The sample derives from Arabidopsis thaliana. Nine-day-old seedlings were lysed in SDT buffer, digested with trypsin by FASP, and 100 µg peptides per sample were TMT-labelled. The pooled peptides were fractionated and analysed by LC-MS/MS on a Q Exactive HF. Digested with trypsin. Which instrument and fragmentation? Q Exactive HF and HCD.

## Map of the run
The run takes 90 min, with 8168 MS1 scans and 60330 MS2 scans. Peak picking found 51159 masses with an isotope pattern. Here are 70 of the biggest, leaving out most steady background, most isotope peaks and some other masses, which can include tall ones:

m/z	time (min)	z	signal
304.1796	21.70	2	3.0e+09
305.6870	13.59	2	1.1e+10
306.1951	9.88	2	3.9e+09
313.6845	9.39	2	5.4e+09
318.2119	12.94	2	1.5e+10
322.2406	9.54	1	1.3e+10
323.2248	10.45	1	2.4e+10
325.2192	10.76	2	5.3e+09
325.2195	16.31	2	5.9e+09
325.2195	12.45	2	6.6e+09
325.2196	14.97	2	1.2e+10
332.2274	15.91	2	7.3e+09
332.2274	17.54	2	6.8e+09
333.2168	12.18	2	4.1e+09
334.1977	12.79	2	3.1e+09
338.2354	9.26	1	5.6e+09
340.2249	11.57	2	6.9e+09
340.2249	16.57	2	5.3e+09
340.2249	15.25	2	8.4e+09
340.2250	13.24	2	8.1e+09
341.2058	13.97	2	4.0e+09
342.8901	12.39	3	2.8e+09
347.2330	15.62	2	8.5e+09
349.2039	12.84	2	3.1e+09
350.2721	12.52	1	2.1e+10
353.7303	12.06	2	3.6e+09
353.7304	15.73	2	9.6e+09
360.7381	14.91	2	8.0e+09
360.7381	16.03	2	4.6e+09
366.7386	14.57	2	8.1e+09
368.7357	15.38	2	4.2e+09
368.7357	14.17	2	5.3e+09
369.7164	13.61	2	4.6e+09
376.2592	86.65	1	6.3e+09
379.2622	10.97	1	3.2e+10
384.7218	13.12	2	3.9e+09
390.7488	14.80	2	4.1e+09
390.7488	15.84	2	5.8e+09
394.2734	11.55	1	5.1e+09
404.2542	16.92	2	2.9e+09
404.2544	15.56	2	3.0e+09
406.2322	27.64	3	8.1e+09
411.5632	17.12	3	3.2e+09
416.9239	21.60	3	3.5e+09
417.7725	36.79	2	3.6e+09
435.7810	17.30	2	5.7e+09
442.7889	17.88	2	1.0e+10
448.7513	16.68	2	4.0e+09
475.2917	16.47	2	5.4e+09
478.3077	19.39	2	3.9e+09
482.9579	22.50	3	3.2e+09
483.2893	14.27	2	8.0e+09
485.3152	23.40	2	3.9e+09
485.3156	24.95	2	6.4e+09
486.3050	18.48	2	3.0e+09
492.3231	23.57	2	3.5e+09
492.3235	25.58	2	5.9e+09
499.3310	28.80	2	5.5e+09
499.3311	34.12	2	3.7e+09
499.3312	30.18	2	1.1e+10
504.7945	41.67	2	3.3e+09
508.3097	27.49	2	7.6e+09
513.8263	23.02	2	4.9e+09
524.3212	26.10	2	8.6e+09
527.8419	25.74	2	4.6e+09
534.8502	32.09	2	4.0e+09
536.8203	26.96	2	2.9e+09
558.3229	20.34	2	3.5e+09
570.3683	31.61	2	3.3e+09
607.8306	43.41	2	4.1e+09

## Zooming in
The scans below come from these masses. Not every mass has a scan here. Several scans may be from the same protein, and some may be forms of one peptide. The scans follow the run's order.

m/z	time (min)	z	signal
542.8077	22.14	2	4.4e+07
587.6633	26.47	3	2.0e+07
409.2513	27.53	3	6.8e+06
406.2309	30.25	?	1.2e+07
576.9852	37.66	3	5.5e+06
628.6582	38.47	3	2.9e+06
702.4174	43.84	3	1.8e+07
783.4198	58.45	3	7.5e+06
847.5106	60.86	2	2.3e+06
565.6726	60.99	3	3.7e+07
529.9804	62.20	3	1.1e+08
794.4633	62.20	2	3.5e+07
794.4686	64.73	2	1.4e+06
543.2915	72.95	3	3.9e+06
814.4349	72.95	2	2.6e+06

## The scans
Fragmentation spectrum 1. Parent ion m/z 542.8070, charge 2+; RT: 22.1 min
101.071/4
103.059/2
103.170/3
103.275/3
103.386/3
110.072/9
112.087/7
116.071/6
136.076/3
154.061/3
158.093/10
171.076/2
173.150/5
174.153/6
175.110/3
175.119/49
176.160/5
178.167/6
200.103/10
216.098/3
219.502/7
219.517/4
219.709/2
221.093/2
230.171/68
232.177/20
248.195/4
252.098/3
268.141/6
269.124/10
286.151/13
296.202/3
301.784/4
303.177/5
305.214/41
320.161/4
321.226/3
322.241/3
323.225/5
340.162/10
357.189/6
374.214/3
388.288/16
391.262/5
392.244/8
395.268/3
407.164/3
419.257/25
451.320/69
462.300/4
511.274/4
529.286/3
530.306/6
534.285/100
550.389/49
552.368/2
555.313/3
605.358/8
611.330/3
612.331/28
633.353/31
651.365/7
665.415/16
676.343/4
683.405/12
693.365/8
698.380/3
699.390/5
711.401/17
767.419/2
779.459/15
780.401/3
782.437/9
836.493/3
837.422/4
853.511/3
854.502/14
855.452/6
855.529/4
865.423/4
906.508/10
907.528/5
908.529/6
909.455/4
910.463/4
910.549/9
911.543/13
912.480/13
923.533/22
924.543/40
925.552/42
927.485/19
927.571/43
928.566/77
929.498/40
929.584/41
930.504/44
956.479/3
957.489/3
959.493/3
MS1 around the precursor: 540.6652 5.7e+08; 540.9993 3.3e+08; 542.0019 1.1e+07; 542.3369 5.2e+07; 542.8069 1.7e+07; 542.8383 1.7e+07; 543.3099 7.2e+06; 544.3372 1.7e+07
Peak assignments:
101.071	Q immonium
112.087	R-17 immonium
136.076	Y immonium
158.093	y1-17
175.119	y1
286.151	y2-17
303.177	y2
305.214	tag ion
320.161	internal YGV
357.189	y3-17
374.214	y3
392.244	b1
530.306	y5
555.313	b2
612.331	b3
676.343	y6-17
683.405	a4
693.365	y6
711.401	b4
782.437	b5
Best match: [TMTpro]-SYGVAQR
Match confidence: confident
Close rivals: none
Source protein: Small ribosomal subunit protein RACK1y (RACK1B, Q9C4Z6) (or a close relative)

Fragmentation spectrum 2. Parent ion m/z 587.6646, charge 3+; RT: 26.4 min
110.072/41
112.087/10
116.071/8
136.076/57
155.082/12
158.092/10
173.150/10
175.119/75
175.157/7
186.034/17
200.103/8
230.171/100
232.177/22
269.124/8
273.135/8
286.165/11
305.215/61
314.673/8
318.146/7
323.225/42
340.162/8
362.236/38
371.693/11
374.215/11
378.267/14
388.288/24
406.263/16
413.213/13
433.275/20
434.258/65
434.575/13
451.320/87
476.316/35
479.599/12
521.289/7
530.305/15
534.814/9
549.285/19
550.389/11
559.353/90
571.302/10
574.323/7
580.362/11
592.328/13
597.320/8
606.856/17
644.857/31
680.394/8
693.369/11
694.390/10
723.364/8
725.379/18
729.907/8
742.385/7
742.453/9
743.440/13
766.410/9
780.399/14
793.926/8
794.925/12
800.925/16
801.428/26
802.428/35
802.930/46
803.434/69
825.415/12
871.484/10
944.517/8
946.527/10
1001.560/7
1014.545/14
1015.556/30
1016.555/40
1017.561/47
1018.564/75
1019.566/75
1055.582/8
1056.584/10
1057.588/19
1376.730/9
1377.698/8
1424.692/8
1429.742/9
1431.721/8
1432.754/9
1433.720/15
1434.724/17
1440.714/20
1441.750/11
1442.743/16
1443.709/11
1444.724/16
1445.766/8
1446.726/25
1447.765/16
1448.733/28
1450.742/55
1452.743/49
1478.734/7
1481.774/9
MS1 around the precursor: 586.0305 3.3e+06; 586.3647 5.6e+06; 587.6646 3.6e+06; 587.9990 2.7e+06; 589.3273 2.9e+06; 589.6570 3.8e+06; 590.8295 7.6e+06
Compared with scan 1, this peptide measures about 676.37 Da heavier. The peaks in common include scan 1's y1, y3, y5 and y6.
Peak assignments:
112.087	R-17 immonium
136.076	Y immonium
158.092	y1-17
175.119	y1
305.215	tag ion
374.215	y3
406.263	a1
434.258	b1
521.289	a2
530.305	y5
534.814	b4^2
549.285	b2
606.856	y8^2
644.857	b6^2
693.369	y6
694.390	b7^2
729.907	b8^2
780.399	y7
Best match: [TMTpro]-EDK[TMTpro]SYGVAQR
Match confidence: confident
Close rivals: none
Source protein: Small ribosomal subunit protein RACK1y (RACK1B, Q9C4Z6)

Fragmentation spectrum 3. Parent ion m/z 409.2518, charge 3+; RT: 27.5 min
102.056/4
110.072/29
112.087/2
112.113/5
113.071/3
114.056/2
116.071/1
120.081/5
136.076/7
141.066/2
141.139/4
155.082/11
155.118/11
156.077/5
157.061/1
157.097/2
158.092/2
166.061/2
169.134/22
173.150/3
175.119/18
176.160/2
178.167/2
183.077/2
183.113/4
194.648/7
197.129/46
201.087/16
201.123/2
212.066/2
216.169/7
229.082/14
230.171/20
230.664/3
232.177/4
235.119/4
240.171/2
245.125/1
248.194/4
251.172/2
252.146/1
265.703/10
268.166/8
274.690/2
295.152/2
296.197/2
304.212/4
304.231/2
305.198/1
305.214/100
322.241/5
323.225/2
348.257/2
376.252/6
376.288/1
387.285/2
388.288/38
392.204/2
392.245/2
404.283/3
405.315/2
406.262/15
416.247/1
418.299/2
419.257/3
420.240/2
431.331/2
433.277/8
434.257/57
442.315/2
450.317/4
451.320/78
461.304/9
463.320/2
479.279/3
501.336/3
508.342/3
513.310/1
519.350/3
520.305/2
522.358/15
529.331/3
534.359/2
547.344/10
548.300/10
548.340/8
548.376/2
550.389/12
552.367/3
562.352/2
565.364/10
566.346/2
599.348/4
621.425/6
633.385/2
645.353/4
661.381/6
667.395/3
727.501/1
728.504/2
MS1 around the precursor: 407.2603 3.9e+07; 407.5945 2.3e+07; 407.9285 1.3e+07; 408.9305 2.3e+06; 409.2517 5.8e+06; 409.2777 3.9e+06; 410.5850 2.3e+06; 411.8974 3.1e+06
Peak assignments:
102.056	E immonium
305.214	tag ion
406.262	a1
434.257	b1
451.320	y1
508.342	y2
520.305	a3
548.300	b3
548.340	y3-17
565.364	y3
633.385	a4
661.381	b4
Best match: [TMTpro]-EGGIGGK[TMTpro]
Match confidence: possible
Close rivals: none
Source protein: Beta-amylase 1, chloroplastic (BAM1, Q9LIR6), if the peptide is right

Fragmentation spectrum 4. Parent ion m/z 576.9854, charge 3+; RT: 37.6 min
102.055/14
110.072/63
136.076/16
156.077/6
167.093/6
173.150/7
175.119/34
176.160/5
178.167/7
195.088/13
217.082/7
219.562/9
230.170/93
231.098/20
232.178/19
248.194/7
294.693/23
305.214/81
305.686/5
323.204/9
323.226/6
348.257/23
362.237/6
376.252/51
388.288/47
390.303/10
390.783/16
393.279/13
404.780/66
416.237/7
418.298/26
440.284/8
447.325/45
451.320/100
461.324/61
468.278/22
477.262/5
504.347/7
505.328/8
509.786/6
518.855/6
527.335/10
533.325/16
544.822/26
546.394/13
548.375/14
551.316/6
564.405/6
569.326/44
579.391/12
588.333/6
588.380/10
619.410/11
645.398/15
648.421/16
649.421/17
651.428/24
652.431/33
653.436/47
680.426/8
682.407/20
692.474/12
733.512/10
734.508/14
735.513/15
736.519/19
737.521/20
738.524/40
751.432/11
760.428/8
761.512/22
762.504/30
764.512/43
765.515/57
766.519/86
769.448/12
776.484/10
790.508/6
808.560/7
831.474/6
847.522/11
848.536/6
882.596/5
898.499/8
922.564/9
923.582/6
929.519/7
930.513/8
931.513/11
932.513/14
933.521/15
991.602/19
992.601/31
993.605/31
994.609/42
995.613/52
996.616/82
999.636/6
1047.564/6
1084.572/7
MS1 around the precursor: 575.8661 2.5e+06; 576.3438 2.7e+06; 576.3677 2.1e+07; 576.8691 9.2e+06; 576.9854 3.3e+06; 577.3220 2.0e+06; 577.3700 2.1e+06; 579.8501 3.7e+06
Peak assignments:
102.055	E immonium
110.072	H immonium
136.076	Y immonium
294.693	y2^2
305.214	tag ion
323.204	y3^2
416.237	y5^2
440.284	a1
451.320	y1
468.278	b1
551.316	b2-18
569.326	b2
588.380	y2
645.398	y3
682.407	b3
751.432	b4-18
760.428	y4
769.448	b4
Best match: [TMTpro]-YTISEADGHK[TMTpro]
Match confidence: confident
Close rivals: none
Source protein: Small ribosomal subunit protein RACK1y (RACK1B, Q9C4Z6)

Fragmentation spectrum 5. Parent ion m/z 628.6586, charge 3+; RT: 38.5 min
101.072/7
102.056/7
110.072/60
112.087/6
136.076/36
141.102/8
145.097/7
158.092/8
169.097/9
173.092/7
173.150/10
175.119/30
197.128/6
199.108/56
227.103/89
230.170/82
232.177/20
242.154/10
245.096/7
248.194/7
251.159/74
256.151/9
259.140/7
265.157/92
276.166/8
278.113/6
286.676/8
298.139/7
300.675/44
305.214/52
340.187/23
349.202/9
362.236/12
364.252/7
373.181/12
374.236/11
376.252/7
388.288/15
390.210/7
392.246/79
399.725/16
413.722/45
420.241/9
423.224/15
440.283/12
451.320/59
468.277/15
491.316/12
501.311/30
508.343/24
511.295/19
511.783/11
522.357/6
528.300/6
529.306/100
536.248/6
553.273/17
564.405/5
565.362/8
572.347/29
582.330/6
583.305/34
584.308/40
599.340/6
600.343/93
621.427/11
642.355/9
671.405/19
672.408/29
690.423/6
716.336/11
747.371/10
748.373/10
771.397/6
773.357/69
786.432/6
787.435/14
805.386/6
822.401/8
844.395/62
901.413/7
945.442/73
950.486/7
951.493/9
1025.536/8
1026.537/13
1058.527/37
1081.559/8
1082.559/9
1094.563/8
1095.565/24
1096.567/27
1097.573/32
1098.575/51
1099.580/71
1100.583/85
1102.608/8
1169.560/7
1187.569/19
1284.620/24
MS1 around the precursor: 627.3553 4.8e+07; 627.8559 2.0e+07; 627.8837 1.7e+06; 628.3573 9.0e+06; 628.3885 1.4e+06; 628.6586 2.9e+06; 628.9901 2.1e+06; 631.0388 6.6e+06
Peak assignments:
102.056	E immonium
110.072	H immonium
112.087	R-17 immonium
136.076	Y immonium
141.102	internal AP-28
145.097	internal TA-28
158.092	y1-17
169.097	internal AP
173.092	internal TA
175.119	y1
199.108	internal PE-28
227.103	internal PE
256.151	b2-18^2
259.140	y2-17
265.157	b2^2
276.166	y2
278.113	internal YN
298.139	internal APE
300.675	b3^2
305.214	tag ion
340.187	internal PEL
349.202	b4^2
364.252	a1
373.181	y3-17
390.210	y3
392.246	b1
413.722	b5^2
501.311	a2
511.295	b2-18
511.783	b7-18^2
529.306	b2
536.248	y4-17
553.273	y4
572.347	a3
582.330	b3-18
600.343	b3
716.336	y5
773.357	y6
844.395	y7
945.442	y8
1058.527	y9
1169.560	y10-18
1187.569	y10
1284.620	y11
Best match: [TMTpro]-SHAPELTAGYYNTR
Match confidence: confident
Close rivals: none
Source protein: Beta-amylase 1, chloroplastic (BAM1, Q9LIR6)

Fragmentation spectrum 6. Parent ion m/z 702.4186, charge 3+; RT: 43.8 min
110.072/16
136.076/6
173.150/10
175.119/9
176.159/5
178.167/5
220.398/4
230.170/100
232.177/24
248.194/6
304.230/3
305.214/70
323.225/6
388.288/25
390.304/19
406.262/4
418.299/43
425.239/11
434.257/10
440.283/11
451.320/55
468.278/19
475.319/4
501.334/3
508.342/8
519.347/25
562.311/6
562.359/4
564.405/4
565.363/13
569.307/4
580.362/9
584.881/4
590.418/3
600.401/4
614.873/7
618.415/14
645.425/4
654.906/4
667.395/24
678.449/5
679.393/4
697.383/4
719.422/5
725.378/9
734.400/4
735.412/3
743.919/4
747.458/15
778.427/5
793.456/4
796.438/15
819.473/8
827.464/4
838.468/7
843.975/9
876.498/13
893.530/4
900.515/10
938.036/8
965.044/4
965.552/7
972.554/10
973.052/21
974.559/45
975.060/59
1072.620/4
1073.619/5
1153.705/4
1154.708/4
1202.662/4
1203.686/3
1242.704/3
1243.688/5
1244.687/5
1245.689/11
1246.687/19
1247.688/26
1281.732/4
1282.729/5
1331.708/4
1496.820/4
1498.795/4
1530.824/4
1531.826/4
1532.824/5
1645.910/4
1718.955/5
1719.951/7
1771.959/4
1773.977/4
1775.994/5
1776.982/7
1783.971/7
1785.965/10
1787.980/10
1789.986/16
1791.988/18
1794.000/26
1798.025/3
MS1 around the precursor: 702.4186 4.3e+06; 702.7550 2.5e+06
Peak assignments: none
Best match: no reliable match
Some peaks fit a peptide that may have been co-isolated: [TMTpro]-LTVEEK[TMTpro]ESEK[TMTpro], charge 3, m/z 702.08; its peaks: y1 451.320, b2 519.347, y2 580.362, b3 618.415, y3 667.395, b4 747.458, y4 796.438, b5 876.498

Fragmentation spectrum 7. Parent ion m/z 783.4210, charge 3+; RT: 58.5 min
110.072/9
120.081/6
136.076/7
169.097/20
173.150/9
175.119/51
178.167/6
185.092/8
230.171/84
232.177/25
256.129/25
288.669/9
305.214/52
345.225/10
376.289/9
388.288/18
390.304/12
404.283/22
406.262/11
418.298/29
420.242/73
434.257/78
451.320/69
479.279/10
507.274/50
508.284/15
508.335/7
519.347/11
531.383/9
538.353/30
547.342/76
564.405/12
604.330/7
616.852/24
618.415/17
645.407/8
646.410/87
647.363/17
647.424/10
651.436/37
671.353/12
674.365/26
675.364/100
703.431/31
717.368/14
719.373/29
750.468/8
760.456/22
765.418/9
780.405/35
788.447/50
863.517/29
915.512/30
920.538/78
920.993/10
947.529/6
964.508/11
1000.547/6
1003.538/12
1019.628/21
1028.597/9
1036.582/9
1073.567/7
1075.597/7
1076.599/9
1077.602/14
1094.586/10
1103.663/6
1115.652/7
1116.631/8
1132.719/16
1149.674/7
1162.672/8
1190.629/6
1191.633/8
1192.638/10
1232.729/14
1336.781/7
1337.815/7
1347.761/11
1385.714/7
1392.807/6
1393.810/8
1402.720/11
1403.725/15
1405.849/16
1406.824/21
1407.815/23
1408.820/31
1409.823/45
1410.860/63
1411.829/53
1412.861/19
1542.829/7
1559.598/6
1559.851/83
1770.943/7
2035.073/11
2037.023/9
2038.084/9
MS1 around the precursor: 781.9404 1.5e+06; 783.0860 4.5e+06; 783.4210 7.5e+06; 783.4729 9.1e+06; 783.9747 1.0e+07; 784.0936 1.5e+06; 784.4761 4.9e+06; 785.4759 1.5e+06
Peak assignments:
120.081	F immonium
136.076	Y immonium
175.119	y1
256.129	internal SPA
305.214	tag ion
420.242	b1
479.279	a2
507.274	b2
508.284	y4
604.330	b3
616.852	y7^2
671.353	y5
674.365	y8^2
675.364	b4
760.456	a5
780.405	y10^2
788.447	b5
920.993	y13^2
964.508	y14^2
1103.663	y6
Best match: [TMTpro]-DSPAIPDDEK[TMTpro]YSFVR with an M+1 precursor
Match confidence: confident
Close rivals: none
Source protein: transaldolase (At1g12230, F4IC59)

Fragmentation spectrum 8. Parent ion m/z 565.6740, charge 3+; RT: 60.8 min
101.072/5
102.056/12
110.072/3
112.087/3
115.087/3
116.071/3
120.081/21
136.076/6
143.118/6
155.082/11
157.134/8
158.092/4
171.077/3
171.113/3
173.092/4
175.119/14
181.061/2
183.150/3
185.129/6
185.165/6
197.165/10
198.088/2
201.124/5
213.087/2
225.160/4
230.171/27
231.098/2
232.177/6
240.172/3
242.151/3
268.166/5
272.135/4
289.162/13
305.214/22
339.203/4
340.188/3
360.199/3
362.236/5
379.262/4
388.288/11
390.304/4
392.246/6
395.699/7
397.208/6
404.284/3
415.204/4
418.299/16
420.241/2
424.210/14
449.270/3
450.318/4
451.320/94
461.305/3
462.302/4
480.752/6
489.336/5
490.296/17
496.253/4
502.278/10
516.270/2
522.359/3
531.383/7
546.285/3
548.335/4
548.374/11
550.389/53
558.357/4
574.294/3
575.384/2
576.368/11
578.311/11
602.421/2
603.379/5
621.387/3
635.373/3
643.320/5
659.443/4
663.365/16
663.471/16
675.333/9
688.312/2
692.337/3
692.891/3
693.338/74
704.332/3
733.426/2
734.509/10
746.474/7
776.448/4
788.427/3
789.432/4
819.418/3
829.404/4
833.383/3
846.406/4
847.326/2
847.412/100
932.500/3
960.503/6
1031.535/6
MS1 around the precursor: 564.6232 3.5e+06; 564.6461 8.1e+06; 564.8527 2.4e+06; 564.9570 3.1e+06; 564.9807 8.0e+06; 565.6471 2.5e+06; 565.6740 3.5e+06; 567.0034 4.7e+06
Peak assignments:
102.056	E immonium
143.118	internal GL-28
155.082	internal PG
157.134	internal LA-28
171.113	internal GL
185.129	internal LA
213.087	internal DP
242.151	internal GLA
268.166	internal PGL
305.214	tag ion
339.203	internal PGLA
392.246	b1
449.270	b2
451.320	y1
550.389	y2
578.311	b3
663.471	y3
675.333	b4-18
693.338	b4
734.509	y4
819.418	a6
829.404	b6-18
847.412	b6
932.500	a7
960.503	b7
1031.535	b8
Best match: [TMTpro]-SGEDPGLALVK[TMTpro] with an M+1 precursor
Match confidence: confident
Close rivals: none
Source protein: transaldolase (At1g12230, F4IC59)

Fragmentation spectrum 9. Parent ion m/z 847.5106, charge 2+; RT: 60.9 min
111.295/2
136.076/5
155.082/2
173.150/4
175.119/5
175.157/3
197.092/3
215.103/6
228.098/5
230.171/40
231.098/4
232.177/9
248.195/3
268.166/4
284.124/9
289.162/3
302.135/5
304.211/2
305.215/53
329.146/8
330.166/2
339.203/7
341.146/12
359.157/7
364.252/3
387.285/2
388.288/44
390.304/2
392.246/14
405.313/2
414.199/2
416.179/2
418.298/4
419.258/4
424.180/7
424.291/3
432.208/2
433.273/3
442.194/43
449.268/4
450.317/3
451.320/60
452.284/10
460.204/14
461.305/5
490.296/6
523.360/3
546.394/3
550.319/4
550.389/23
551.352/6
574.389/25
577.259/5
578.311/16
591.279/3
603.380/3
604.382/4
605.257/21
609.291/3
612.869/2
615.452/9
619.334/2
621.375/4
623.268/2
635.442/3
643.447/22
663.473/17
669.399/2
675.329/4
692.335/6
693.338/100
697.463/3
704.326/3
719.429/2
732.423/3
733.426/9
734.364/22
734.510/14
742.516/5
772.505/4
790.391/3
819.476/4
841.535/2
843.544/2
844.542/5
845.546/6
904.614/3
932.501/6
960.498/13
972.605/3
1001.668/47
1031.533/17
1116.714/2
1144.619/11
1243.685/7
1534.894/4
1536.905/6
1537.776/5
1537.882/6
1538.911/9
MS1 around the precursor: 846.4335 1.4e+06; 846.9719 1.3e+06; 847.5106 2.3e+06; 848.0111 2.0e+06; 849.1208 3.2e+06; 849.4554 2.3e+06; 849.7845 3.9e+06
Peak assignments:
268.166	internal PGL
305.215	tag ion
339.203	internal PGLA
364.252	a1
392.246	b1
449.268	b2
451.320	y1
452.284	internal PGLAL
550.319	a3
550.389	y2
551.352	internal PGLALV
578.311	b3
663.473	y3
675.329	b4-18
693.338	b4
734.510	y4
790.391	b5
904.614	y6
932.501	a7
960.498	b7
1001.668	y7
1031.533	b8
1144.619	b9
1243.685	b10
Best match: [TMTpro]-SGEDPGLALVK[TMTpro]
Match confidence: probable
Close rivals: none
Source protein: transaldolase (At1g12230, F4IC59)

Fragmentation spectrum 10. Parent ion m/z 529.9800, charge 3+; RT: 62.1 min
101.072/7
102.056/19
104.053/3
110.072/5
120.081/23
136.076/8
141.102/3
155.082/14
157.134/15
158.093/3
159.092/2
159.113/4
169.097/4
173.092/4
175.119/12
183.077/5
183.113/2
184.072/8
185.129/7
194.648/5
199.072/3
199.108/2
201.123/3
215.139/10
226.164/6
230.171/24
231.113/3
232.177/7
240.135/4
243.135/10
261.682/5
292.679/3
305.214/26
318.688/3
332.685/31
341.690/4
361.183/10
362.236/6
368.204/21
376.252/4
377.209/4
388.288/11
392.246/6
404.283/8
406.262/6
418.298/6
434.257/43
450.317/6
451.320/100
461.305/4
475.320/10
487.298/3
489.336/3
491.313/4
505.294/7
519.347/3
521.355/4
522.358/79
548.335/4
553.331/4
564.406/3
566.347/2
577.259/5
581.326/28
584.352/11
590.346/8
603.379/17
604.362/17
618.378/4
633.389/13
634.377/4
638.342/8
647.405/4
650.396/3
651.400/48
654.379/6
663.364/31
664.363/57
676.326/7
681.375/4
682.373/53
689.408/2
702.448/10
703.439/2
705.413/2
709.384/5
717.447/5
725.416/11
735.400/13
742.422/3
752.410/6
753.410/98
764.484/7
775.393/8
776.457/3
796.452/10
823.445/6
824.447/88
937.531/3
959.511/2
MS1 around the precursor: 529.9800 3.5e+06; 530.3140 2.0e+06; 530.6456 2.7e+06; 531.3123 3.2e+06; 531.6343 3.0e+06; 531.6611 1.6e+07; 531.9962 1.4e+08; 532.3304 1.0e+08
Peak assignments:
102.056	E immonium
120.081	F immonium
155.082	internal TA-18
157.134	internal AI-28
173.092	internal TA
185.129	internal AI
215.139	internal IE-28
226.164	y1^2
243.135	internal IE
261.682	y2^2
305.214	tag ion
406.262	a1
434.257	b1
451.320	y1
522.358	y2
553.331	a2
581.326	b2
633.389	y3-18
634.377	y3-17
651.400	y3
654.379	a3
664.363	b3-18
682.373	b3
725.416	a4
735.400	b4-18
753.410	b4
764.484	y4
796.452	a5
824.447	b5
937.531	b6
Best match: [TMTpro]-EFTAAIEAK[TMTpro]
Match confidence: confident
Close rivals: none
Source protein: Prohibitin-1, mitochondrial (PHB1, O49460) (or a close relative)
Likely interfering peptide: [TMTpro]-GIQVIVVTDGER, charge 3, m/z 530.64; its peaks: y1 175.119, y3 361.183, b2 475.320, y5 577.259, b3 603.379, y6 676.326, b4 702.448, y7 775.393

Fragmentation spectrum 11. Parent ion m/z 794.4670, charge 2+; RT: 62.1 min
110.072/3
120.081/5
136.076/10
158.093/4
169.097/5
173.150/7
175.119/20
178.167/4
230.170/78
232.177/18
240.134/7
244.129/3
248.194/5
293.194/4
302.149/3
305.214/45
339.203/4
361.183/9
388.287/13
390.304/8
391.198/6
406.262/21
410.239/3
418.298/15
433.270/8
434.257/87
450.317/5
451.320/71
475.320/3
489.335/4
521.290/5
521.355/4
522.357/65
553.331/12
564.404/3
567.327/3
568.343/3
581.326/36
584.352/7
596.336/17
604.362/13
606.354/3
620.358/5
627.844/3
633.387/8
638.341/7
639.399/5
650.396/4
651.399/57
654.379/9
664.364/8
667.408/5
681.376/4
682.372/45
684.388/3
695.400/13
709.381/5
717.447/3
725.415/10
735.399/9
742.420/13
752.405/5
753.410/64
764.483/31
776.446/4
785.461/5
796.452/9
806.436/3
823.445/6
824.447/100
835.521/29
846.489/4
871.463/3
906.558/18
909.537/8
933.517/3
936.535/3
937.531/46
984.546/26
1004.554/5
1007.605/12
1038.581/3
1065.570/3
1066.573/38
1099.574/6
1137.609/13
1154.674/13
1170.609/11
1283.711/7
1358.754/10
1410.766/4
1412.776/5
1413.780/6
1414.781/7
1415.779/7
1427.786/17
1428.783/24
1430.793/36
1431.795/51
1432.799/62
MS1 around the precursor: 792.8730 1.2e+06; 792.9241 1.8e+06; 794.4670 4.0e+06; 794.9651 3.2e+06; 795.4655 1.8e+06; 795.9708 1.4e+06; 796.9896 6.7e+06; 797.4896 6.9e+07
Same neutral mass as scan 10, in a different charge state and at about the same time. The peaks in common include that scan's b3, b4, b5, b6, y1, y2, y3 and y4.
Peak assignments:
120.081	F immonium
244.129	internal TAA
305.214	tag ion
391.198	internal FTAA
406.262	a1
434.257	b1
451.320	y1
522.357	y2
553.331	a2
581.326	b2
633.387	y3-18
651.399	y3
654.379	a3
664.364	b3-18
682.372	b3
725.415	a4
735.399	b4-18
753.410	b4
764.483	y4
785.461	precursor-18^2
796.452	a5
806.436	b5-18
824.447	b5
835.521	y5
906.558	y6
909.537	a6
937.531	b6
1007.605	y7
1038.581	a7
1066.573	b7
1137.609	b8
1154.674	y8
Best match: [TMTpro]-EFTAAIEAK[TMTpro]
Match confidence: confident
Close rivals: none
Source protein: Prohibitin-1, mitochondrial (PHB1, O49460) (or a close relative)

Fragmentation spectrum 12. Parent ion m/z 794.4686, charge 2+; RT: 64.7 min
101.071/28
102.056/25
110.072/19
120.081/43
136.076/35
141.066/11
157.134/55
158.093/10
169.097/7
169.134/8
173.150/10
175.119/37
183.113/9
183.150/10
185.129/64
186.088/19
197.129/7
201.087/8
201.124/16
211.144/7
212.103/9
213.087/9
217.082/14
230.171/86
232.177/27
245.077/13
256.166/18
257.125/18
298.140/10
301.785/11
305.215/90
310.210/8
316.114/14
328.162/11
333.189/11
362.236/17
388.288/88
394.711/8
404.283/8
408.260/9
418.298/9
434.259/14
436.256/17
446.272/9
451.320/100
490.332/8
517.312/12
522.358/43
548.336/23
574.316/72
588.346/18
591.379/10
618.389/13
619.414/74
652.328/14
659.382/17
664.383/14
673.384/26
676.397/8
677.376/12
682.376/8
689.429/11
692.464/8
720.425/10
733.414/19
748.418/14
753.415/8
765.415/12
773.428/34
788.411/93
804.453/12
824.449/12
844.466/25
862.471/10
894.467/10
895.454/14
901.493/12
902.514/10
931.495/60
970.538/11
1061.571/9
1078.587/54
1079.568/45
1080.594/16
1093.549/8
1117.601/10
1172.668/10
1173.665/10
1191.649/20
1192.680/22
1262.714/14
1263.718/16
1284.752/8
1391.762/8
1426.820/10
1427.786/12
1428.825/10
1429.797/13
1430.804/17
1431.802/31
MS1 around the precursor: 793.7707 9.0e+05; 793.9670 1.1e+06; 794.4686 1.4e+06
Same precursor as scan 11, but 3 min later. Shared peaks include that scan's b1, b3, b4, b5, y1 and y2.
Peak assignments:
102.056	E immonium
120.081	F immonium
305.215	tag ion
434.259	b1
451.320	y1
522.358	y2
682.376	b3
753.415	b4
824.449	b5
Best match: [TMTpro]-EFTAAIEAK[TMTpro]
Match confidence: probable
Close rivals: none
Source protein: Prohibitin-1, mitochondrial (PHB1, O49460) (or a close relative)

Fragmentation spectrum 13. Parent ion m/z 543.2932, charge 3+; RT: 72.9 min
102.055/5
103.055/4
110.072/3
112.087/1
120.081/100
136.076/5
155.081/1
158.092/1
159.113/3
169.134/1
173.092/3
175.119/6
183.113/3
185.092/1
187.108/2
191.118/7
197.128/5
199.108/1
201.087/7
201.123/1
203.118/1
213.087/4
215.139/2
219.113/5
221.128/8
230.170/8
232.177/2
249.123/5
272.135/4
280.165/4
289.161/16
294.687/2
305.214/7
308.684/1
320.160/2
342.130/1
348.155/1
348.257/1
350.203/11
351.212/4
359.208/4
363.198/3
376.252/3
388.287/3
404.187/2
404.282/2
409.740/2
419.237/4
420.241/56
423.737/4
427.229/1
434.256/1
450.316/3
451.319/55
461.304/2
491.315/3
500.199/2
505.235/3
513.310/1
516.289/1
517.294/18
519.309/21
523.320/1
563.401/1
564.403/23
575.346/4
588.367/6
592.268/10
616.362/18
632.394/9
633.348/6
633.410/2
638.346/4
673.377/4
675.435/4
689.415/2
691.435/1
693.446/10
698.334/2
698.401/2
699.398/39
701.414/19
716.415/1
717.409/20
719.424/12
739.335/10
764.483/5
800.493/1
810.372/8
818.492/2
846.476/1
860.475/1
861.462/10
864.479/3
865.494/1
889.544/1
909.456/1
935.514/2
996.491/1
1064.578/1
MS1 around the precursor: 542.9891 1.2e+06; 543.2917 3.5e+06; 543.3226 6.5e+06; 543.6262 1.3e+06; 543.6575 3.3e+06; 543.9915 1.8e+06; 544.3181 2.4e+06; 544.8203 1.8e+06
Peak assignments:
112.087	R-17 immonium
120.081	F immonium
158.092	y1-17
159.113	internal SV-28
175.119	y1
183.113	internal LS-18
187.108	internal SV
191.118	internal AF-28
201.123	internal LS
219.113	internal AF
272.135	y2-17
289.161	y2
305.214	tag ion
404.187	y3
420.241	b1
491.315	a2
505.235	y4
519.309	b2
592.268	y5
632.394	b3
691.435	a4
701.414	b4-18
719.424	b4
739.335	y6
810.372	y7
818.492	b5
Best match: [TMTpro]-DVLSVAFSTDNR
Match confidence: confident
Close rivals: none
Source protein: Small ribosomal subunit protein RACK1y (RACK1B, Q9C4Z6) (or a close relative)

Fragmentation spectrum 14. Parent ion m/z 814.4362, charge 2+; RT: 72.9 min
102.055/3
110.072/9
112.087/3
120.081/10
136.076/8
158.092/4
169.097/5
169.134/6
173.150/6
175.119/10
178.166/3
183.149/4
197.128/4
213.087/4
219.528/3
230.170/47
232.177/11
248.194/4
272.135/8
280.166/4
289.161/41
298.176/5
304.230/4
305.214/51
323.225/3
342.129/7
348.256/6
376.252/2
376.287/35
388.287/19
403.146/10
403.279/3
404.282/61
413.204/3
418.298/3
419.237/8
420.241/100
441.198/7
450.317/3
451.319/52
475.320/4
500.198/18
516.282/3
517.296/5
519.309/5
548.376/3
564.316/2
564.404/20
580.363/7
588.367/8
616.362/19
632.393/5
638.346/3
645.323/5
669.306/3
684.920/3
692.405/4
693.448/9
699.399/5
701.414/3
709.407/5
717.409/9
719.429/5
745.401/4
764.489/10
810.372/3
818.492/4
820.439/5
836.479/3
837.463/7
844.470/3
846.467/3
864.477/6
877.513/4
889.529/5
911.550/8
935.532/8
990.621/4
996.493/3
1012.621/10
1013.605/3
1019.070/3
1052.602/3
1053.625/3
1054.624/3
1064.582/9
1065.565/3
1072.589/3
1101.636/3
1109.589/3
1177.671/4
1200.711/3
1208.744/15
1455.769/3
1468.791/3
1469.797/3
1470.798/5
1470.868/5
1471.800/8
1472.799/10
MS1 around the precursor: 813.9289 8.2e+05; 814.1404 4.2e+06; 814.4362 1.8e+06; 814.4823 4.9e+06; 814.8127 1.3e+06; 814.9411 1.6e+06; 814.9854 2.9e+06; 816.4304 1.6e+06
The same neutral mass as scan 13, in a different charge state and at about the same time. Recurring here: scan 13's b1, b2, b3, b4, b5, y1, y2 and y7.
Peak assignments:
112.087	R-17 immonium
120.081	F immonium
158.092	y1-17
175.119	y1
272.135	y2-17
289.161	y2
305.214	tag ion
420.241	b1
519.309	b2
632.393	b3
701.414	b4-18
719.429	b4
810.372	y7
818.492	b5
889.529	b6
Best match: [TMTpro]-DVLSVAFSTDNR
Match confidence: confident
Close rivals: none
Source protein: Small ribosomal subunit protein RACK1y (RACK1B, Q9C4Z6) (or a close relative)
Likely interfering peptide: [TMTpro]-VPDEVIDK[TMTpro]VQEEK[TMTpro], charge 3, m/z 814.14; its peaks: y1 451.319, y2 580.363, b3 616.362, y3 709.407, b4 745.401, y4 837.463, b5 844.470, b7 1072.589

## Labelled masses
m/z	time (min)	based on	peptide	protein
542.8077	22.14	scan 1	[TMTpro]-SYGVAQR	RACK1B (or a close relative)
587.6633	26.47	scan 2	[TMTpro]-EDK[TMTpro]SYGVAQR	RACK1B
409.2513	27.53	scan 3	[TMTpro]-EGGIGGK[TMTpro] (uncertain)	BAM1, if the peptide is right
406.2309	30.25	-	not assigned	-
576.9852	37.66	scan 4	[TMTpro]-YTISEADGHK[TMTpro]	RACK1B
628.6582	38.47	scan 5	[TMTpro]-SHAPELTAGYYNTR	BAM1
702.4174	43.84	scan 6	not assigned	-
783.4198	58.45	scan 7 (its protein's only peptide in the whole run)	[TMTpro]-DSPAIPDDEK[TMTpro]YSFVR with an M+1 precursor	transaldolase (F4IC59) (rests on one peptide)
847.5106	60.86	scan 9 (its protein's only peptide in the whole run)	[TMTpro]-SGEDPGLALVK[TMTpro]	transaldolase (F4IC59) (rests on one peptide)
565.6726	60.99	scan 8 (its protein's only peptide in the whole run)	[TMTpro]-SGEDPGLALVK[TMTpro] with an M+1 precursor	transaldolase (F4IC59) (rests on one peptide)
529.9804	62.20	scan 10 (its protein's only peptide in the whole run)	[TMTpro]-EFTAAIEAK[TMTpro]	PHB1 (or a close relative) (rests on one peptide)
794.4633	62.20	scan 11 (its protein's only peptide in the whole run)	[TMTpro]-EFTAAIEAK[TMTpro]	PHB1 (or a close relative) (rests on one peptide)
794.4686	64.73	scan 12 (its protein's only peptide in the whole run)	[TMTpro]-EFTAAIEAK[TMTpro]	PHB1 (or a close relative) (rests on one peptide)
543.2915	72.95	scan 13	[TMTpro]-DVLSVAFSTDNR	RACK1B (or a close relative)
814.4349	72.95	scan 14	[TMTpro]-DVLSVAFSTDNR	RACK1B (or a close relative)

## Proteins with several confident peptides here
- Scans 1, 2, 4, 13 and 14: 4 peptides of Small ribosomal subunit protein RACK1y (RACK1B, Q9C4Z6). These scans cover residues 48-57, 107-118 and 140-149 of its 326 residues. 2 of the peptides could also come from a close relative.
- Scans 7, 8 and 9: 2 peptides of transaldolase (At1g12230, F4IC59). These scans cover residues 292-302 and 349-363 of its 427 residues.